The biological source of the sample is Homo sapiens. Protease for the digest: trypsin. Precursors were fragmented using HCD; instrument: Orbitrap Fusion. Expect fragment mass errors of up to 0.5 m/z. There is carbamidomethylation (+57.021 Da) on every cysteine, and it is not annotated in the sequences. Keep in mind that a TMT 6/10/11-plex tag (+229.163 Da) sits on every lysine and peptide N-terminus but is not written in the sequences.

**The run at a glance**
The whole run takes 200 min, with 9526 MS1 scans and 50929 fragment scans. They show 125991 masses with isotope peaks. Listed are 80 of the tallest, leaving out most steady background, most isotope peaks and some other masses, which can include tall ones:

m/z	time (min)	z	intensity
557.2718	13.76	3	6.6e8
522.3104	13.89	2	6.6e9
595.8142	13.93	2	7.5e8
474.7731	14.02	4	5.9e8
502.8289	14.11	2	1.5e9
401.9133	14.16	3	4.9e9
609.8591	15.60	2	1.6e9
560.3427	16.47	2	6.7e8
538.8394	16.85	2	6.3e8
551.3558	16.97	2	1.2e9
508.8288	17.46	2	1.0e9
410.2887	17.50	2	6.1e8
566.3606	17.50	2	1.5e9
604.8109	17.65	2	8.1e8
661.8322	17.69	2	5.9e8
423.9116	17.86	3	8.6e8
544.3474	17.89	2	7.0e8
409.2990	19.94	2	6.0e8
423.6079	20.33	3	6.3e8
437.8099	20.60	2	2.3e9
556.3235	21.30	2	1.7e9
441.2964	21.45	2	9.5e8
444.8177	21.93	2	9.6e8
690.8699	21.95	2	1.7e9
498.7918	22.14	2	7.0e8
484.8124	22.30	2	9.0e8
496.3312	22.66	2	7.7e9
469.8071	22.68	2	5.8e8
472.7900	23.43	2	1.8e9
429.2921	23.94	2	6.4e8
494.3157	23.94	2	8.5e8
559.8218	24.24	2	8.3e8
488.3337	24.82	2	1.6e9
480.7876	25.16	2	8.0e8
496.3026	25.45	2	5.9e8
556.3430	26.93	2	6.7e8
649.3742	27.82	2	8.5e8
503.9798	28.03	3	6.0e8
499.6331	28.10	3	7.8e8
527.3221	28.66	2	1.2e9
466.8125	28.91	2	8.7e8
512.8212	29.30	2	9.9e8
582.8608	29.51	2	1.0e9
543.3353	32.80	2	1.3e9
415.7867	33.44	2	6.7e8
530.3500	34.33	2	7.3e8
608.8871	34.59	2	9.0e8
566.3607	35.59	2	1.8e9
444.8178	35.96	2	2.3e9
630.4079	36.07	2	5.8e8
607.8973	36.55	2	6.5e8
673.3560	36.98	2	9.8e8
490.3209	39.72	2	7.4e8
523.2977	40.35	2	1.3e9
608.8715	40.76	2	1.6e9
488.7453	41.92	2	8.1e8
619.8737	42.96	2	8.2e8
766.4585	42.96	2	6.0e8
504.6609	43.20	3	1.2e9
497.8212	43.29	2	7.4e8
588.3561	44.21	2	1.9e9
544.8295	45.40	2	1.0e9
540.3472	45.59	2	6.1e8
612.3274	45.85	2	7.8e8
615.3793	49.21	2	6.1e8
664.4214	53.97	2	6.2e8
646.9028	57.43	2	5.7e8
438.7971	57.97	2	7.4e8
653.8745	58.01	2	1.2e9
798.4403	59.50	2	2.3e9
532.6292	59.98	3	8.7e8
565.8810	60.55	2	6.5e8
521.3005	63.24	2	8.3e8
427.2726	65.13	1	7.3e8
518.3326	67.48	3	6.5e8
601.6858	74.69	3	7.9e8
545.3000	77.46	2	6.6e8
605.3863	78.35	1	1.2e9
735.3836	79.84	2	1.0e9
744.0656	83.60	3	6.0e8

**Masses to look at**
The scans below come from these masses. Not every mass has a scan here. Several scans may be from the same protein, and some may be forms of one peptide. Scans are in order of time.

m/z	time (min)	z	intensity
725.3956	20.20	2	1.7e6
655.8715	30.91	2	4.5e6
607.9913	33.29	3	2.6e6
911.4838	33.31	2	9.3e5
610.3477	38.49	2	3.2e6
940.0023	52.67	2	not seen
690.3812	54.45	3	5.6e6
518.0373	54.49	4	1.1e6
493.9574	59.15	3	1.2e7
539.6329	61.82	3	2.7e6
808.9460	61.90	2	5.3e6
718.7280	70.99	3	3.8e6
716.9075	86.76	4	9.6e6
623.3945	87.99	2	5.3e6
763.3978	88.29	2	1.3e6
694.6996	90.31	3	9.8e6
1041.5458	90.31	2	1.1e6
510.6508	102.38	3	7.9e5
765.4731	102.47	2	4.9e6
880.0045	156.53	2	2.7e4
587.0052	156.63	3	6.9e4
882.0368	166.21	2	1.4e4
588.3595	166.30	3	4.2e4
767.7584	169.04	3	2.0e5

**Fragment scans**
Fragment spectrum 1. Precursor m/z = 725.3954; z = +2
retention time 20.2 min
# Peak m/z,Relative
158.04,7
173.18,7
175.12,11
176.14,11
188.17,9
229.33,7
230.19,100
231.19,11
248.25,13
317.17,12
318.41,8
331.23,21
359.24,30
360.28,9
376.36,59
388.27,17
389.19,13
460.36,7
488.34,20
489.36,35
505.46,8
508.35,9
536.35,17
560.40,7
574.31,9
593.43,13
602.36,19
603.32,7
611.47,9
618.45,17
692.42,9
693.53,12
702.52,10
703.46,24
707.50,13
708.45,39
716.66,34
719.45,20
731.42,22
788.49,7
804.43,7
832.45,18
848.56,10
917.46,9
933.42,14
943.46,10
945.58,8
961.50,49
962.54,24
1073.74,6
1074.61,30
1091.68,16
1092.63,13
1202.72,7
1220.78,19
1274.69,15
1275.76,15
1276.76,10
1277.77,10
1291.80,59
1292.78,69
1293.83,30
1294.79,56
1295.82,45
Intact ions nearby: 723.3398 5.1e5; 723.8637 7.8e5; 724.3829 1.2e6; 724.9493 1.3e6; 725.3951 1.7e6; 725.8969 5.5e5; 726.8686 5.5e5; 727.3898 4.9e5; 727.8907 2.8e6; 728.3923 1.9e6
Ion assignments: 331.23 = a1, 359.24 = b1, 360.28 = b1 M+1, 376.36 = y1, 460.36 = a2, 488.34 = b2, 489.36 = y2, 574.31 = a3, 602.36 = b3, 603.32 = b3 M+1, 618.45 = y3, 702.52 = y4-17, 716.66 = p-18^2+, 719.45 = y4, 731.42 = b4, 804.43 = a5, 832.45 = b5, 848.56 = y5, 943.46 = b6-18, 945.58 = y6-17, 961.50 = b6, 1073.74 = y7-18, 1074.61 = b7, 1091.68 = y7, 1092.63 = y7 M+1
Rank 1: EENETEIK
Confidence: secure
Protein: AT-rich interactive domain-containing protein 4B (ARID4B, Q4LE39)

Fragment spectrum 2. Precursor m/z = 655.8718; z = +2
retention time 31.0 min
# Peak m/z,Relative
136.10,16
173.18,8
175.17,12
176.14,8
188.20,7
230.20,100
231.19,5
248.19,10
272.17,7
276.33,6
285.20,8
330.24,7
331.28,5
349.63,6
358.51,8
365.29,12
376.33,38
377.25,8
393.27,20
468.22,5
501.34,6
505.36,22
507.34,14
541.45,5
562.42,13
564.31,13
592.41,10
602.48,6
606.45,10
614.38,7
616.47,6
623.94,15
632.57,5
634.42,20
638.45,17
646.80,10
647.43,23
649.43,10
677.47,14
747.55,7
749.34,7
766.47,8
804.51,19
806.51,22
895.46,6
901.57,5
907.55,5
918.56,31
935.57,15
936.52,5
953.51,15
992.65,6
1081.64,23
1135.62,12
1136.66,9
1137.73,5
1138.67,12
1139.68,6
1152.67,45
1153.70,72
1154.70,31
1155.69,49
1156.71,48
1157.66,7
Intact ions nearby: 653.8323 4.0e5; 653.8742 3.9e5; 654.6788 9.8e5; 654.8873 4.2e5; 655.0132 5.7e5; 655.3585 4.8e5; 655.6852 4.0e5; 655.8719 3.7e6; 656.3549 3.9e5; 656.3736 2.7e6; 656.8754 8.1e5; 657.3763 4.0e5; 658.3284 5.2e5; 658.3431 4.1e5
Ion assignments: 136.10 = immonium Y, 365.29 = a1, 376.33 = y1, 377.25 = y1 M+1, 393.27 = b1, 505.36 = y2, 507.34 = b2, 564.31 = b3, 616.47 = y3-18, 634.42 = y3, 646.80 = p-18^2+, 649.43 = a4, 677.47 = b4, 747.55 = y4, 804.51 = y5, 806.51 = b5, 901.57 = y6-17, 907.55 = a6, 918.56 = y6, 935.57 = b6, 936.52 = b6 M+1
Rank 1: YNGLEEK
Confidence: secure
Protein: AT-rich interactive domain-containing protein 4B (ARID4B, Q4LE39)

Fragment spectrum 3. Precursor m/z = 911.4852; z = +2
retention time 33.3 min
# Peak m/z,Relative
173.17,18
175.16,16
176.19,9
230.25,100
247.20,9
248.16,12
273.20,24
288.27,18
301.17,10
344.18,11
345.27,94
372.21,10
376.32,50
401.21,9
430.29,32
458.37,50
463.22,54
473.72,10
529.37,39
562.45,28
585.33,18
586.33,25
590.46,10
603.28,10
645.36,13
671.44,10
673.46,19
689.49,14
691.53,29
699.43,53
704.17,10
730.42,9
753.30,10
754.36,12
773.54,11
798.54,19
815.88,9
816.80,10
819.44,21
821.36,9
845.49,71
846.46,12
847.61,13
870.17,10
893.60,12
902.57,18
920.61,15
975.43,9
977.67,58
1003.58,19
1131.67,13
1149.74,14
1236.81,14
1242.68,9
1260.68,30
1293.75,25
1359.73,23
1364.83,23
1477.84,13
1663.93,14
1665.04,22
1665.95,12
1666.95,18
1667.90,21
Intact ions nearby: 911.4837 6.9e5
Ion assignments: 345.27 = b1, 376.32 = y1, 430.29 = a2, 458.37 = b2, 463.22 = y2, 529.37 = b3, 562.45 = y3, 586.33 = b4, 645.36 = a5, 673.46 = b5, 691.53 = y4, 730.42 = b6, 819.44 = y5, 845.49 = b7, 846.46 = b7 M+1, 920.61 = y6, 977.67 = y7, 1003.58 = b9, 1131.67 = b10, 1149.74 = y9, 1236.81 = y10, 1242.68 = b11-18, 1260.68 = b11, 1293.75 = y11, 1359.73 = b12, 1364.83 = y12, 1477.84 = y13
Rank 1: DIAGSGDGTQEVSK
Confidence: secure
Protein: SAFB-like transcription modulator (SLTM, Q9NWH9)

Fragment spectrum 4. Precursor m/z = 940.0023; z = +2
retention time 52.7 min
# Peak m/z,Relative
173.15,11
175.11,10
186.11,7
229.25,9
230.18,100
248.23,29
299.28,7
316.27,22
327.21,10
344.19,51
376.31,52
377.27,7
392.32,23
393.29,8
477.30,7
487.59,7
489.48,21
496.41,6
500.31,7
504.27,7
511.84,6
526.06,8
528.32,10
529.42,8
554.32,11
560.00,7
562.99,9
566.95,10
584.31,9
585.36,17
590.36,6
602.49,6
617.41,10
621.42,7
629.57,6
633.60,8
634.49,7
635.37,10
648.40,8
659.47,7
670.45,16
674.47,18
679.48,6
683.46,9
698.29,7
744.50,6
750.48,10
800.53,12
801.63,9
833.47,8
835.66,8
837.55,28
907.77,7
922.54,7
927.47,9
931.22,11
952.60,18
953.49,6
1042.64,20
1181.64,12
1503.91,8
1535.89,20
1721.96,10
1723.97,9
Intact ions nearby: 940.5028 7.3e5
Ion assignments: 316.27 = a1, 344.19 = b1, 376.31 = y1, 377.27 = y1 M+1, 489.48 = y2, 500.31 = a3, 528.32 = b3, 585.36 = b4, 617.41 = y3, 670.45 = a5, 674.47 = y4, 698.29 = b5, 837.55 = y5, 927.47 = b7, 931.22 = p-18^2+, 952.60 = y6, 953.49 = y6 M+1, 1042.64 = b8, 1181.64 = y8, 1503.91 = b12, 1535.89 = y12
Rank 1: NPSGINDDYGQLK
Confidence: secure
Protein: Nibrin (NBN, O60934)

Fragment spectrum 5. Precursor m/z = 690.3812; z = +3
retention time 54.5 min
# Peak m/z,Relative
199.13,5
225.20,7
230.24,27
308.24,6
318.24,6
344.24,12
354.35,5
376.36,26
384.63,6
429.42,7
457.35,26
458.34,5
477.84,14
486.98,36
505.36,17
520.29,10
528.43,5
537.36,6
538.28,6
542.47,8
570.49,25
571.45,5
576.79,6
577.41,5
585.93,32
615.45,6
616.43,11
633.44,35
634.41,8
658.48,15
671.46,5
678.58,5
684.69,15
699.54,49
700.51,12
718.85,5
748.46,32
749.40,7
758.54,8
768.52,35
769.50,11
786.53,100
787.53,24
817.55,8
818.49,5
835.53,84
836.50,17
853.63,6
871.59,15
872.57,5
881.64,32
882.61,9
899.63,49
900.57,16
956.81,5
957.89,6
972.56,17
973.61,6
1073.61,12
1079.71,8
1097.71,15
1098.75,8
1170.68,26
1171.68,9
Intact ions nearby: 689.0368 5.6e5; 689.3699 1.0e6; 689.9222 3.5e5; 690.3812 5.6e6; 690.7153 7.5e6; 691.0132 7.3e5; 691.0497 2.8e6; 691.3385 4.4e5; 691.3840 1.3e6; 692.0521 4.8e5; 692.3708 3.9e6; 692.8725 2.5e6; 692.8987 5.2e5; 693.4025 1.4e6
Ion assignments: 344.24 = b1, 376.36 = y1, 429.42 = a2, 457.35 = b2, 458.34 = b2 M+1, 486.98 = y6^2+, 505.36 = y2, 528.43 = y7-18^2+, 537.36 = y7^2+, 542.47 = a3, 570.49 = b3, 571.45 = b3 M+1, 585.93 = y8^2+, 615.45 = y3-18, 616.43 = y3-17, 633.44 = y3, 634.41 = y3 M+1, 671.46 = a4, 684.69 = p-18^3+, 699.54 = b4, 700.51 = b4 M+1, 748.46 = y4, 749.40 = y4 M+1, 758.54 = a5, 768.52 = b5-18, 786.53 = b5, 787.53 = b5 M+1, 817.55 = y5-18, 835.53 = y5, 836.50 = y5 M+1, 871.59 = a6, 881.64 = b6-18, 899.63 = b6, 900.57 = b6 M+1, 972.56 = y6, 973.61 = y6 M+1, 1073.61 = y7, 1079.71 = b8-18, 1097.71 = b8, 1098.75 = b8 M+1, 1170.68 = y8, 1171.68 = y8 M+1
Rank 1: NLLESIPTHSDQEK
Confidence: secure
Protein: AT-rich interactive domain-containing protein 4B (ARID4B, Q4LE39)

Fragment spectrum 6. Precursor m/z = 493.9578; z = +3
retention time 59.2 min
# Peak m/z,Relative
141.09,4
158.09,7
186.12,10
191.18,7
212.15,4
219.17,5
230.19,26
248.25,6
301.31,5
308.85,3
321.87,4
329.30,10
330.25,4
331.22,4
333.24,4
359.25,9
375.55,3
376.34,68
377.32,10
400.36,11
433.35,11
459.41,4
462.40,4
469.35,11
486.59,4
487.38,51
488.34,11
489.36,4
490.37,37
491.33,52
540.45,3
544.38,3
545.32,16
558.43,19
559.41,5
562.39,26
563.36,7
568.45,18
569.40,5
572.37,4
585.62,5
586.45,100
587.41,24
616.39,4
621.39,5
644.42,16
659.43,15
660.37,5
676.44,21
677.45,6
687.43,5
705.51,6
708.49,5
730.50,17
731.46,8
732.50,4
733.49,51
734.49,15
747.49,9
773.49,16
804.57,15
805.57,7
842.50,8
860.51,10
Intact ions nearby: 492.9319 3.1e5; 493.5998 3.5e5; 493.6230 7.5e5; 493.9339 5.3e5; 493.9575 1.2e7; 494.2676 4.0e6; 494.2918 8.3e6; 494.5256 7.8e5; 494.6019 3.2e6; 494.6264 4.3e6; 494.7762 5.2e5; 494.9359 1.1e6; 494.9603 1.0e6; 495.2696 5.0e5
Ion assignments: 301.31 = a1, 329.30 = b1, 376.34 = y1, 377.32 = y1 M+1, 400.36 = b2, 459.41 = a3, 469.35 = b3-18, 487.38 = b3, 488.34 = b3 M+1, 491.33 = y2, 545.32 = y3-17, 558.43 = a4, 562.39 = y3, 563.36 = y3 M+1, 568.45 = b4-18, 569.40 = b4-18 M+1, 586.45 = b4, 587.41 = b4 M+1, 659.43 = y4-17, 660.37 = y4-17 M+1, 676.44 = y4, 677.45 = y4 M+1, 730.50 = y5-17, 731.46 = y5-17 M+1, 733.49 = b5, 734.49 = b5 M+1, 747.49 = y5, 804.57 = b6, 805.57 = b6 M+1
Rank 1: VASVFANADK
Confidence: secure
Protein: Protein polybromo-1 (PBRM1, Q86U86)

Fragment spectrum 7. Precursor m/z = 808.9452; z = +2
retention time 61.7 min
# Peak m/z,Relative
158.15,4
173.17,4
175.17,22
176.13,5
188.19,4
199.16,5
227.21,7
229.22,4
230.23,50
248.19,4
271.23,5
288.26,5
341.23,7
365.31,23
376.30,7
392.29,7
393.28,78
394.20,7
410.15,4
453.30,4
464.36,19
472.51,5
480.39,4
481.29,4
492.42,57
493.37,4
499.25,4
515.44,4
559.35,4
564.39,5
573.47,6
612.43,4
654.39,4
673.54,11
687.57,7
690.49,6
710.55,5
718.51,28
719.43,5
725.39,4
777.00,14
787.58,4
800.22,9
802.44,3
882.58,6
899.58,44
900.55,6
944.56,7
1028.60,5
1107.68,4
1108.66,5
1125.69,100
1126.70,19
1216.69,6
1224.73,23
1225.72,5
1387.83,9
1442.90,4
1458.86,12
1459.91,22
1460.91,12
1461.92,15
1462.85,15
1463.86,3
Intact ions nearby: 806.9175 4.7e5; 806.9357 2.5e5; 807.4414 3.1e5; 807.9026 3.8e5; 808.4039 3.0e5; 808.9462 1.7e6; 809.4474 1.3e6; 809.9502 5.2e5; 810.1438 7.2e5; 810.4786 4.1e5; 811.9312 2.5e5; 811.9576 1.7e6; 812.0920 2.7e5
Ion assignments: 158.15 = y1-17, 175.17 = y1, 271.23 = y2-17, 288.26 = y2, 365.31 = a1, 393.28 = b1, 394.20 = b1 M+1, 464.36 = a2, 472.51 = y4, 492.42 = b2, 493.37 = b2 M+1, 559.35 = y5, 673.54 = y6, 690.49 = a4, 718.51 = b4, 719.43 = b4 M+1, 787.58 = a5, 800.22 = p-18^2+, 802.44 = y7, 882.58 = y8-17, 899.58 = y8, 900.55 = y8 M+1, 944.56 = b6, 1028.60 = y9, 1107.68 = y10-18, 1108.66 = y10-17, 1125.69 = y10, 1126.70 = y10 M+1, 1216.69 = b9, 1224.73 = y11, 1225.72 = y11 M+1, 1442.90 = b11
Rank 1: YVPEPENSALLR
Confidence: secure
Protein: 26S proteasome non-ATPase regulatory subunit 2 (PSMD2, Q13200)

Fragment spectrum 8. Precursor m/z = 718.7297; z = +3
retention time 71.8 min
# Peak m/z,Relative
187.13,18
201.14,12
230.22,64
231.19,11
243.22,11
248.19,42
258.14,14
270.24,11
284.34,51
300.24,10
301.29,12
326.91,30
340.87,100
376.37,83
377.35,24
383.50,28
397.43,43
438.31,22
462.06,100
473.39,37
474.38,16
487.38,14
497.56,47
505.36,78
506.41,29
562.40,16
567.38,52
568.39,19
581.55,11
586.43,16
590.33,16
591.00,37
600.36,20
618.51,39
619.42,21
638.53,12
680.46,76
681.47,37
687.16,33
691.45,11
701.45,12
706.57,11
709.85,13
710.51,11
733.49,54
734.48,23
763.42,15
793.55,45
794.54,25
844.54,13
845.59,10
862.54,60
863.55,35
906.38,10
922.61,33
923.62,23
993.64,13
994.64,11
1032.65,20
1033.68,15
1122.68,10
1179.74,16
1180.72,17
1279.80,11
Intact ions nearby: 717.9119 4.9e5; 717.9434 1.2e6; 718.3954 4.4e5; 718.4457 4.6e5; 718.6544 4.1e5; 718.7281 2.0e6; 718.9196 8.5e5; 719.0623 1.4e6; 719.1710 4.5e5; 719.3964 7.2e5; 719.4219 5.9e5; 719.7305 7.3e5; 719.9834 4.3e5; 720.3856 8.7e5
Ion assignments: 284.34 = b3^2+, 301.29 = b1, 340.87 = b4^2+, 376.37 = y1, 377.35 = y1 M+1, 397.43 = b5^2+, 438.31 = b2, 462.06 = b6^2+, 487.38 = y2-18, 497.56 = b7^2+, 505.36 = y2, 506.41 = y2 M+1, 567.38 = b3, 568.39 = b3 M+1, 581.55 = y8^2+ or b9-18^2+, 590.33 = b9^2+, 600.36 = y3-18, 618.51 = y3, 619.42 = y3 M+1, 680.46 = b4, 733.49 = y4, 734.48 = y4 M+1, 793.55 = b5, 844.54 = y5-18, 862.54 = y5, 863.55 = y5 M+1, 922.61 = b6, 923.62 = b6 M+1, 993.64 = b7, 1032.65 = y7, 1033.68 = y7 M+1, 1122.68 = b8, 1179.74 = b9
Rank 1: AHELIEAEGIEDIEK
Confidence: secure
Protein: SAFB-like transcription modulator (SLTM, Q9NWH9)

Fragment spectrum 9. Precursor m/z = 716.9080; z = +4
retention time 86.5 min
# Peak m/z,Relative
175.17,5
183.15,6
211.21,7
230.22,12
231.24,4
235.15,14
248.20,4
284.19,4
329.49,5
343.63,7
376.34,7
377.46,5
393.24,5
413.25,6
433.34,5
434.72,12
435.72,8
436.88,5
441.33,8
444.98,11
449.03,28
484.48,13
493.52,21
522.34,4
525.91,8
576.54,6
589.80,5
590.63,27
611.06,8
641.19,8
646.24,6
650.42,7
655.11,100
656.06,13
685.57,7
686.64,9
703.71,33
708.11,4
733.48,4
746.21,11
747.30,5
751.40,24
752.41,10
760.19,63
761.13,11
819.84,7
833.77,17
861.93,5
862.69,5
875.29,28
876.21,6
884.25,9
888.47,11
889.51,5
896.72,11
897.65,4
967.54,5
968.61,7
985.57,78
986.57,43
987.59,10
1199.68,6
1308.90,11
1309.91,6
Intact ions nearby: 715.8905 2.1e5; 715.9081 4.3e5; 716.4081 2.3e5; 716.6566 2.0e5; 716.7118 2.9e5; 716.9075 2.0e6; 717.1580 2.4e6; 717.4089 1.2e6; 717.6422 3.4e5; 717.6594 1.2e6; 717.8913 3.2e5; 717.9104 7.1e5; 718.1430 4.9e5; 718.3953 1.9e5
Ion assignments: 175.17 = y1, 393.24 = y3, 444.98 = y7^2+, 449.03 = b4^2+, 493.52 = y8^2+, 522.34 = y4, 525.91 = b6^2+, 590.63 = b7^2+, 650.42 = y5, 655.11 = b8^2+, 686.64 = b2, 703.71 = b9^2+, 733.48 = y6-18, 751.40 = y6, 752.41 = y6 M+1, 760.19 = b10^2+, 833.77 = b11^2+, 875.29 = b12-18^2+, 884.25 = b12^2+, 888.47 = y7, 889.51 = y7 M+1, 896.72 = b4, 897.65 = b4 M+1, 967.54 = y8-18, 968.61 = y8-17, 985.57 = y8, 986.57 = y8 M+1, 1199.68 = y10, 1308.90 = b8, 1309.91 = b8 M+1
Rank 1: VKPLPGEEPLFTIPHTQEAFR
Confidence: secure
Protein: Tyrosine-protein kinase BAZ1B (BAZ1B, Q9UIG0)

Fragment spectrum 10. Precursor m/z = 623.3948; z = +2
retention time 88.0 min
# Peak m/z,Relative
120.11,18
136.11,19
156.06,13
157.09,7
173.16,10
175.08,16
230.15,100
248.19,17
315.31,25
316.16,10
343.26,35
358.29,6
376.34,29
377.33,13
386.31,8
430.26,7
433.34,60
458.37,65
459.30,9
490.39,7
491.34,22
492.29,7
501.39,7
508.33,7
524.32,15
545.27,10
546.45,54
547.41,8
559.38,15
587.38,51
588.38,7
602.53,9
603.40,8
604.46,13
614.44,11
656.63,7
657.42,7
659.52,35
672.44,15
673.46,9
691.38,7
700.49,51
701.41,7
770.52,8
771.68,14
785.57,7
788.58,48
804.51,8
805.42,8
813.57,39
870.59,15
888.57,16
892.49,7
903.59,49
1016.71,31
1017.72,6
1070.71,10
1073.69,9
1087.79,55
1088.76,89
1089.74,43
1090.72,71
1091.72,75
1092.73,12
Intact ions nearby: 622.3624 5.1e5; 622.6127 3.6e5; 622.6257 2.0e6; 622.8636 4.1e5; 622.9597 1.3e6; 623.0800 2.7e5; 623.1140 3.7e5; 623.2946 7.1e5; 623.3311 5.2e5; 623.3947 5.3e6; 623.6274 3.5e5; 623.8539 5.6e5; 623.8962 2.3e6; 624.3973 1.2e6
Ion assignments: 315.31 = a1, 343.26 = b1, 358.29 = y1-18, 376.34 = y1, 430.26 = a2, 433.34 = y2, 458.37 = b2, 459.30 = b2 M+1, 546.45 = y3, 547.41 = y3 M+1, 559.38 = a3, 587.38 = b3, 588.38 = b3 M+1, 614.44 = p-18^2+, 659.52 = y4, 672.44 = a4, 700.49 = b4, 701.41 = b4 M+1, 770.52 = y5-18, 785.57 = a5, 788.58 = y5, 813.57 = b5, 870.59 = b6, 903.59 = y6
Rank 1: IDELLGK
Confidence: probable
Other contenders: LDELLGK [outside chance]
Leucine and isoleucine cannot be told apart here.
Protein: AT-rich interactive domain-containing protein 4B (ARID4B, Q4LE39) (or a close relative)

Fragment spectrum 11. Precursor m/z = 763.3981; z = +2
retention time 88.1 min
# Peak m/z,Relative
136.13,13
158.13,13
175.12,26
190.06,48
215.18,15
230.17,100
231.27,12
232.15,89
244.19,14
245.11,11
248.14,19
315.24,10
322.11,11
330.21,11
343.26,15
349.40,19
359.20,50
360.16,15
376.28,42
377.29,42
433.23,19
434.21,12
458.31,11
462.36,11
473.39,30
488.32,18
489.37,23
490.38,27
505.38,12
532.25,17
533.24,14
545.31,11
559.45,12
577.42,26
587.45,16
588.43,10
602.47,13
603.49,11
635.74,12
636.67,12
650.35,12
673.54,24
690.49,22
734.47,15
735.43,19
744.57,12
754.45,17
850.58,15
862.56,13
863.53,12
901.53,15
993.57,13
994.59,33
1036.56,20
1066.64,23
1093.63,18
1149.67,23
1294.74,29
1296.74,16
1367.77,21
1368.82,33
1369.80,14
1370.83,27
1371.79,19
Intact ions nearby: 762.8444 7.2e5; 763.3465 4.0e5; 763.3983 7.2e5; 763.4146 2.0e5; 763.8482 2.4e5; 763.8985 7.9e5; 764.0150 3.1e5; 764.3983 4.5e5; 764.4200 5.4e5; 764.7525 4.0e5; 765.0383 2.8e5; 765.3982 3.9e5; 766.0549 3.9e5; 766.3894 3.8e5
Ion assignments: 158.13 = y1-17, 175.12 = y1, 215.18 = y2-17, 232.15 = y2, 330.21 = y3-17, 349.40 = a1, 377.29 = b1, 462.36 = a2, 490.38 = b2, 559.45 = b3-18, 577.42 = b3, 690.49 = b4, 754.45 = p-18^2+, 850.58 = b5, 1036.56 = y9, 1066.64 = b7, 1149.67 = y10, 1294.74 = b9
Rank 1: FLSLCSELDGR
Confidence: secure
Protein: Speckle targeted PIP5K1A-regulated poly(A) polymerase (TUT1, Q9H6E5)

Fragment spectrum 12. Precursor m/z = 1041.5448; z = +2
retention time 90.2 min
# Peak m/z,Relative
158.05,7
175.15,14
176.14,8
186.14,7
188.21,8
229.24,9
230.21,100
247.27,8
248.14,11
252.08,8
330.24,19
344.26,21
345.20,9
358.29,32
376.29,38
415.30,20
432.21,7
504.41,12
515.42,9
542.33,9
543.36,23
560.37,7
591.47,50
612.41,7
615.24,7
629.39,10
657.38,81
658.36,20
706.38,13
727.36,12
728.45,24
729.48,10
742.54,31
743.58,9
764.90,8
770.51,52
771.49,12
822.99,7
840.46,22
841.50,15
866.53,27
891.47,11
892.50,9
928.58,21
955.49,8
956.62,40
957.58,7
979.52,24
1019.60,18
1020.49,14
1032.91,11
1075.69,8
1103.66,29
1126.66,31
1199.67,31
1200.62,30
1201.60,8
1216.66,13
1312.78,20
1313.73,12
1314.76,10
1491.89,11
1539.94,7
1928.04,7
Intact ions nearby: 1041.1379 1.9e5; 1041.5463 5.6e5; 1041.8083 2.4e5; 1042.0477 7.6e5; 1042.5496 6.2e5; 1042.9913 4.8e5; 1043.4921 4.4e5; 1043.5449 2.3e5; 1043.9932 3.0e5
Ion assignments: 330.24 = a1, 358.29 = b1, 376.29 = y1, 415.30 = b2, 504.41 = y2, 515.42 = a3, 543.36 = b3, 591.47 = y3, 629.39 = a4, 657.38 = b4, 658.36 = b4 M+1, 706.38 = y4, 742.54 = a5, 770.51 = b5, 771.49 = b5 M+1, 866.53 = y5, 928.58 = a6, 956.62 = b6, 957.58 = b6 M+1, 979.52 = y6, 1032.91 = p-18^2+, 1075.69 = a7, 1103.66 = b7, 1126.66 = y7, 1199.67 = b8-17, 1216.66 = b8, 1312.78 = y8, 1313.73 = y8 M+1, 1491.89 = b10, 1539.94 = y10
Rank 1: QGQNLWFLCDSQK
Confidence: secure
Protein: Tyrosine-protein kinase BAZ1B (BAZ1B, Q9UIG0)

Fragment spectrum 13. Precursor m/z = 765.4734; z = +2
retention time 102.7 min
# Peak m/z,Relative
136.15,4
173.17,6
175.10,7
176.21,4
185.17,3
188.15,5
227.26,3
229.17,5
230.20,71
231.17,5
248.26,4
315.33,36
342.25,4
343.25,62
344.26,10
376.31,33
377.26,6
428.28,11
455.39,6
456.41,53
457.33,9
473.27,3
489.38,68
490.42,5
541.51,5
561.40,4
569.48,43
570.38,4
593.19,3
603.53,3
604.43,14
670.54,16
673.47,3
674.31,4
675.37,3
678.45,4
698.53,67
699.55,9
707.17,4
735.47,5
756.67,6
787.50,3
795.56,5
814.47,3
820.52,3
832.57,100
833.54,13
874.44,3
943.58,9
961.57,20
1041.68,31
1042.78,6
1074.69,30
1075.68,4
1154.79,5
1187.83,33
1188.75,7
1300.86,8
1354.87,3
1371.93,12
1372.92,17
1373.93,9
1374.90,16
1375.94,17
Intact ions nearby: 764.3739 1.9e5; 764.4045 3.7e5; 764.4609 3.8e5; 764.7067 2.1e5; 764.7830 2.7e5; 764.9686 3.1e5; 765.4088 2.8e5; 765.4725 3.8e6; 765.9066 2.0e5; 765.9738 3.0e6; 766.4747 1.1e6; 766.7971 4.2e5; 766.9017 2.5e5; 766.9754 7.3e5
Ion assignments: 315.33 = a1, 343.25 = b1, 376.31 = y1, 377.26 = y1 M+1, 428.28 = a2, 456.41 = b2, 457.33 = b2 M+1, 489.38 = y2, 490.42 = y2 M+1, 541.51 = a3, 569.48 = b3, 570.38 = b3 M+1, 604.43 = y3, 670.54 = a4, 698.53 = b4, 699.55 = b4 M+1, 735.47 = y4, 756.67 = p-18^2+, 795.56 = b5, 814.47 = y5-18, 832.57 = y5, 833.54 = y5 M+1, 943.58 = y6-18, 961.57 = y6, 1041.68 = b7, 1042.78 = b7 M+1, 1074.69 = y7, 1075.68 = y7 M+1, 1154.79 = b8, 1187.83 = y8, 1188.75 = y8 M+1
Rank 1: IILEPMDLK
Confidence: secure
Protein: Protein polybromo-1 (PBRM1, Q86U86)

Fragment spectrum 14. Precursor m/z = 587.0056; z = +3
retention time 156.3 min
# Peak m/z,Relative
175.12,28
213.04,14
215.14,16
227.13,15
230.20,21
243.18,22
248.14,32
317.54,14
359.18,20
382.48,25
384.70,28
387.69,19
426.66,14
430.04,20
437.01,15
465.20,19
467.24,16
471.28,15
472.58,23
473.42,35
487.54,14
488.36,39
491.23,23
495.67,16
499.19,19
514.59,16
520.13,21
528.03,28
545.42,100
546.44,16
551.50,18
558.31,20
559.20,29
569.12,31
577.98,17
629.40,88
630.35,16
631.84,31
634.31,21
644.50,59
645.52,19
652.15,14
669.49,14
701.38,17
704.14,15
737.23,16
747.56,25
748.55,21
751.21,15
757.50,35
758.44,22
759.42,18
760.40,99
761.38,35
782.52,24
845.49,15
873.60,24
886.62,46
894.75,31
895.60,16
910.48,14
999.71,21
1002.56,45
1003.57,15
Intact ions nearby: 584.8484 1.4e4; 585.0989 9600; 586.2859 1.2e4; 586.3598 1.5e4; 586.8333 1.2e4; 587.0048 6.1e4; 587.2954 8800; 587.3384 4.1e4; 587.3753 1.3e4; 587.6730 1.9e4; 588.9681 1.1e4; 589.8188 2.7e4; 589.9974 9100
Ion assignments: 175.12 = y1, 488.36 = y4, 545.42 = y5, 546.44 = y5 M+1, 558.31 = b4 or b9^2+, 629.40 = b5, 630.35 = b5 M+1, 644.50 = y6, 645.52 = y6 M+1, 757.50 = y7, 758.44 = y7 M+1, 760.40 = b6, 761.38 = b6 M+1, 873.60 = b7, 886.62 = y8, 999.71 = y9, 1002.56 = b8, 1003.57 = b8 M+1
Rank 1: AEGAAMLELVGSILR
Confidence: secure
Protein: Speckle targeted PIP5K1A-regulated poly(A) polymerase (TUT1, Q9H6E5)

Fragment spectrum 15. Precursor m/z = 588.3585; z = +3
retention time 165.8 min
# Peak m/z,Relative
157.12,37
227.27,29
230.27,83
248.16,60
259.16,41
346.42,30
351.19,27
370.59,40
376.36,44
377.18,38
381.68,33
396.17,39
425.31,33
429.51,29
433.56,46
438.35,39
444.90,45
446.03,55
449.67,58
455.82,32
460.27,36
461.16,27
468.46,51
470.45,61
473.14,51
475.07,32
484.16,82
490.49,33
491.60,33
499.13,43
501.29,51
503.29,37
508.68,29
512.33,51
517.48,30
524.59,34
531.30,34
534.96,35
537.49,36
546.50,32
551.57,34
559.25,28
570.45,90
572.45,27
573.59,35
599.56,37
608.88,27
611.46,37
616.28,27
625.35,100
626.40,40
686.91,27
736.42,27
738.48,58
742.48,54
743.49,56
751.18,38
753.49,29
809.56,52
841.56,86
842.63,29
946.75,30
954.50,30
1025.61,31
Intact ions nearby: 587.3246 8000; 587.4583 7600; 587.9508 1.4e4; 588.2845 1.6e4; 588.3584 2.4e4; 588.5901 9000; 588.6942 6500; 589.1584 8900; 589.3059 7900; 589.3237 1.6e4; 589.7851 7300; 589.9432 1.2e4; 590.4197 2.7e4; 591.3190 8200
Ion assignments: 157.12 = y1-18, 259.16 = a1, 512.33 = b3, 625.35 = b4, 738.48 = b5, 742.48 = y6, 809.56 = b6, 841.56 = y7, 842.63 = y7 M+1, 954.50 = y8, 1025.61 = y9
Rank 1: GPQLLALVEEVLPR
Confidence: secure
Protein: Podocalyxin-like protein 2 (PODXL2, Q9NZ53)

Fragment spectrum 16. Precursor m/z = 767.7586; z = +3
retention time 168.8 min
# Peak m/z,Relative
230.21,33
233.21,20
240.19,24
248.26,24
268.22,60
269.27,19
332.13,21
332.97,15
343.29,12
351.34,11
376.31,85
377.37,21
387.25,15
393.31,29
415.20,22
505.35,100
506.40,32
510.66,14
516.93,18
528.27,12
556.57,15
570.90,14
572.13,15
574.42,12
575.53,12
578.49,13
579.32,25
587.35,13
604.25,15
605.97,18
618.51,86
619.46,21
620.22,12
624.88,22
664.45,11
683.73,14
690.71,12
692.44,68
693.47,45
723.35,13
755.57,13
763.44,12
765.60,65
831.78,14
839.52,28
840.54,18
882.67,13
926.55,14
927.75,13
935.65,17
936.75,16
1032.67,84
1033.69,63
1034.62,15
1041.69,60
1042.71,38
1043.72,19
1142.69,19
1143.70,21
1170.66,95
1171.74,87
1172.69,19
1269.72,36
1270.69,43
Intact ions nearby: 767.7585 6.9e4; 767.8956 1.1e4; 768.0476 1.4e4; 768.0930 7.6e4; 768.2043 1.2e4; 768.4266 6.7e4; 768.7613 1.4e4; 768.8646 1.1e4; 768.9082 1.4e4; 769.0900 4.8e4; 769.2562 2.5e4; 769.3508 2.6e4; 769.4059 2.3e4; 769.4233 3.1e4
Ion assignments: 376.31 = y1, 377.37 = y1 M+1, 393.31 = b1, 505.35 = y2, 506.40 = y2 M+1, 516.93 = y7^2+, 579.32 = b2, 618.51 = y3, 619.46 = y3 M+1, 664.45 = a3, 692.44 = b3, 765.60 = y4, 839.52 = b4, 840.54 = b4 M+1, 926.55 = b5, 935.65 = y6, 1032.67 = y7, 1033.69 = y7 M+1, 1041.69 = b6, 1042.71 = b6 M+1, 1170.66 = b7, 1171.74 = b7 M+1, 1269.72 = b8
Rank 1: YWLFSDEVPGLFIEK
Confidence: secure
Protein: Tyrosine-protein kinase BAZ1B (BAZ1B, Q9UIG0)

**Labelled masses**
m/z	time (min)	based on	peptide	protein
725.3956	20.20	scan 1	EENETEIK	ARID4B
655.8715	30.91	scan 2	YNGLEEK	ARID4B
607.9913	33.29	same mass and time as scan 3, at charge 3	DIAGSGDGTQEVSK	SLTM
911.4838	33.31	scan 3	DIAGSGDGTQEVSK	SLTM
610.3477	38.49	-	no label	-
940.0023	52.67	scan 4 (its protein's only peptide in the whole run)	NPSGINDDYGQLK	NBN (rests on one peptide)
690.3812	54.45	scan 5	NLLESIPTHSDQEK	ARID4B
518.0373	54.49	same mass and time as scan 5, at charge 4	NLLESIPTHSDQEK	ARID4B
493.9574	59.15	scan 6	VASVFANADK	PBRM1
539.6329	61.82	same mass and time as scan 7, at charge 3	YVPEPENSALLR	PSMD2
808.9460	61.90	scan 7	YVPEPENSALLR	PSMD2
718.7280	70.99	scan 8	AHELIEAEGIEDIEK	SLTM
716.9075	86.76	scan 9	VKPLPGEEPLFTIPHTQEAFR	BAZ1B
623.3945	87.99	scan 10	IDELLGK	ARID4B (or a close relative)
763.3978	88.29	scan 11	FLSLCSELDGR	TUT1
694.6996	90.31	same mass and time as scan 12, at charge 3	QGQNLWFLCDSQK	BAZ1B
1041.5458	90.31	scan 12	QGQNLWFLCDSQK	BAZ1B
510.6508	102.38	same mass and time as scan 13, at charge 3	IILEPMDLK	PBRM1
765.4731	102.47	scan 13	IILEPMDLK	PBRM1
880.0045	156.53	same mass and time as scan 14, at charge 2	AEGAAMLELVGSILR	TUT1
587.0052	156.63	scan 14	AEGAAMLELVGSILR	TUT1
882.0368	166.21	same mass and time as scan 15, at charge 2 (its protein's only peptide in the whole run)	GPQLLALVEEVLPR	PODXL2 (rests on one peptide)
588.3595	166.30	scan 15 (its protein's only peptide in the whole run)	GPQLLALVEEVLPR	PODXL2 (rests on one peptide)
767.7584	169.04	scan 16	YWLFSDEVPGLFIEK	BAZ1B

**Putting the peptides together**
- Scans 1, 2, 5 and 10: 4 peptides of AT-rich interactive domain-containing protein 4B (ARID4B, Q4LE39). These scans cover residues 169-175, 430-437, 474-487 and 879-885 of its 1312 residues. 1 of the peptides could also come from a close relative.
- Scans 3 and 8: 2 peptides of SAFB-like transcription modulator (SLTM, Q9NWH9). These scans cover residues 151-165 and 197-210 of its 1034 residues.
- Scans 6 and 13: 2 peptides of Protein polybromo-1 (PBRM1, Q86U86). These scans cover residues 561-569 and 1097-1106 of its 1689 residues.
- Scans 9, 12 and 16: 3 peptides of Tyrosine-protein kinase BAZ1B (BAZ1B, Q9UIG0). These scans cover residues 13-33, 912-926 and 986-998 of its 1483 residues.
- Scans 11 and 14: 2 peptides of Speckle targeted PIP5K1A-regulated poly(A) polymerase (TUT1, Q9H6E5). These scans cover residues 335-349 and 395-405 of its 874 residues.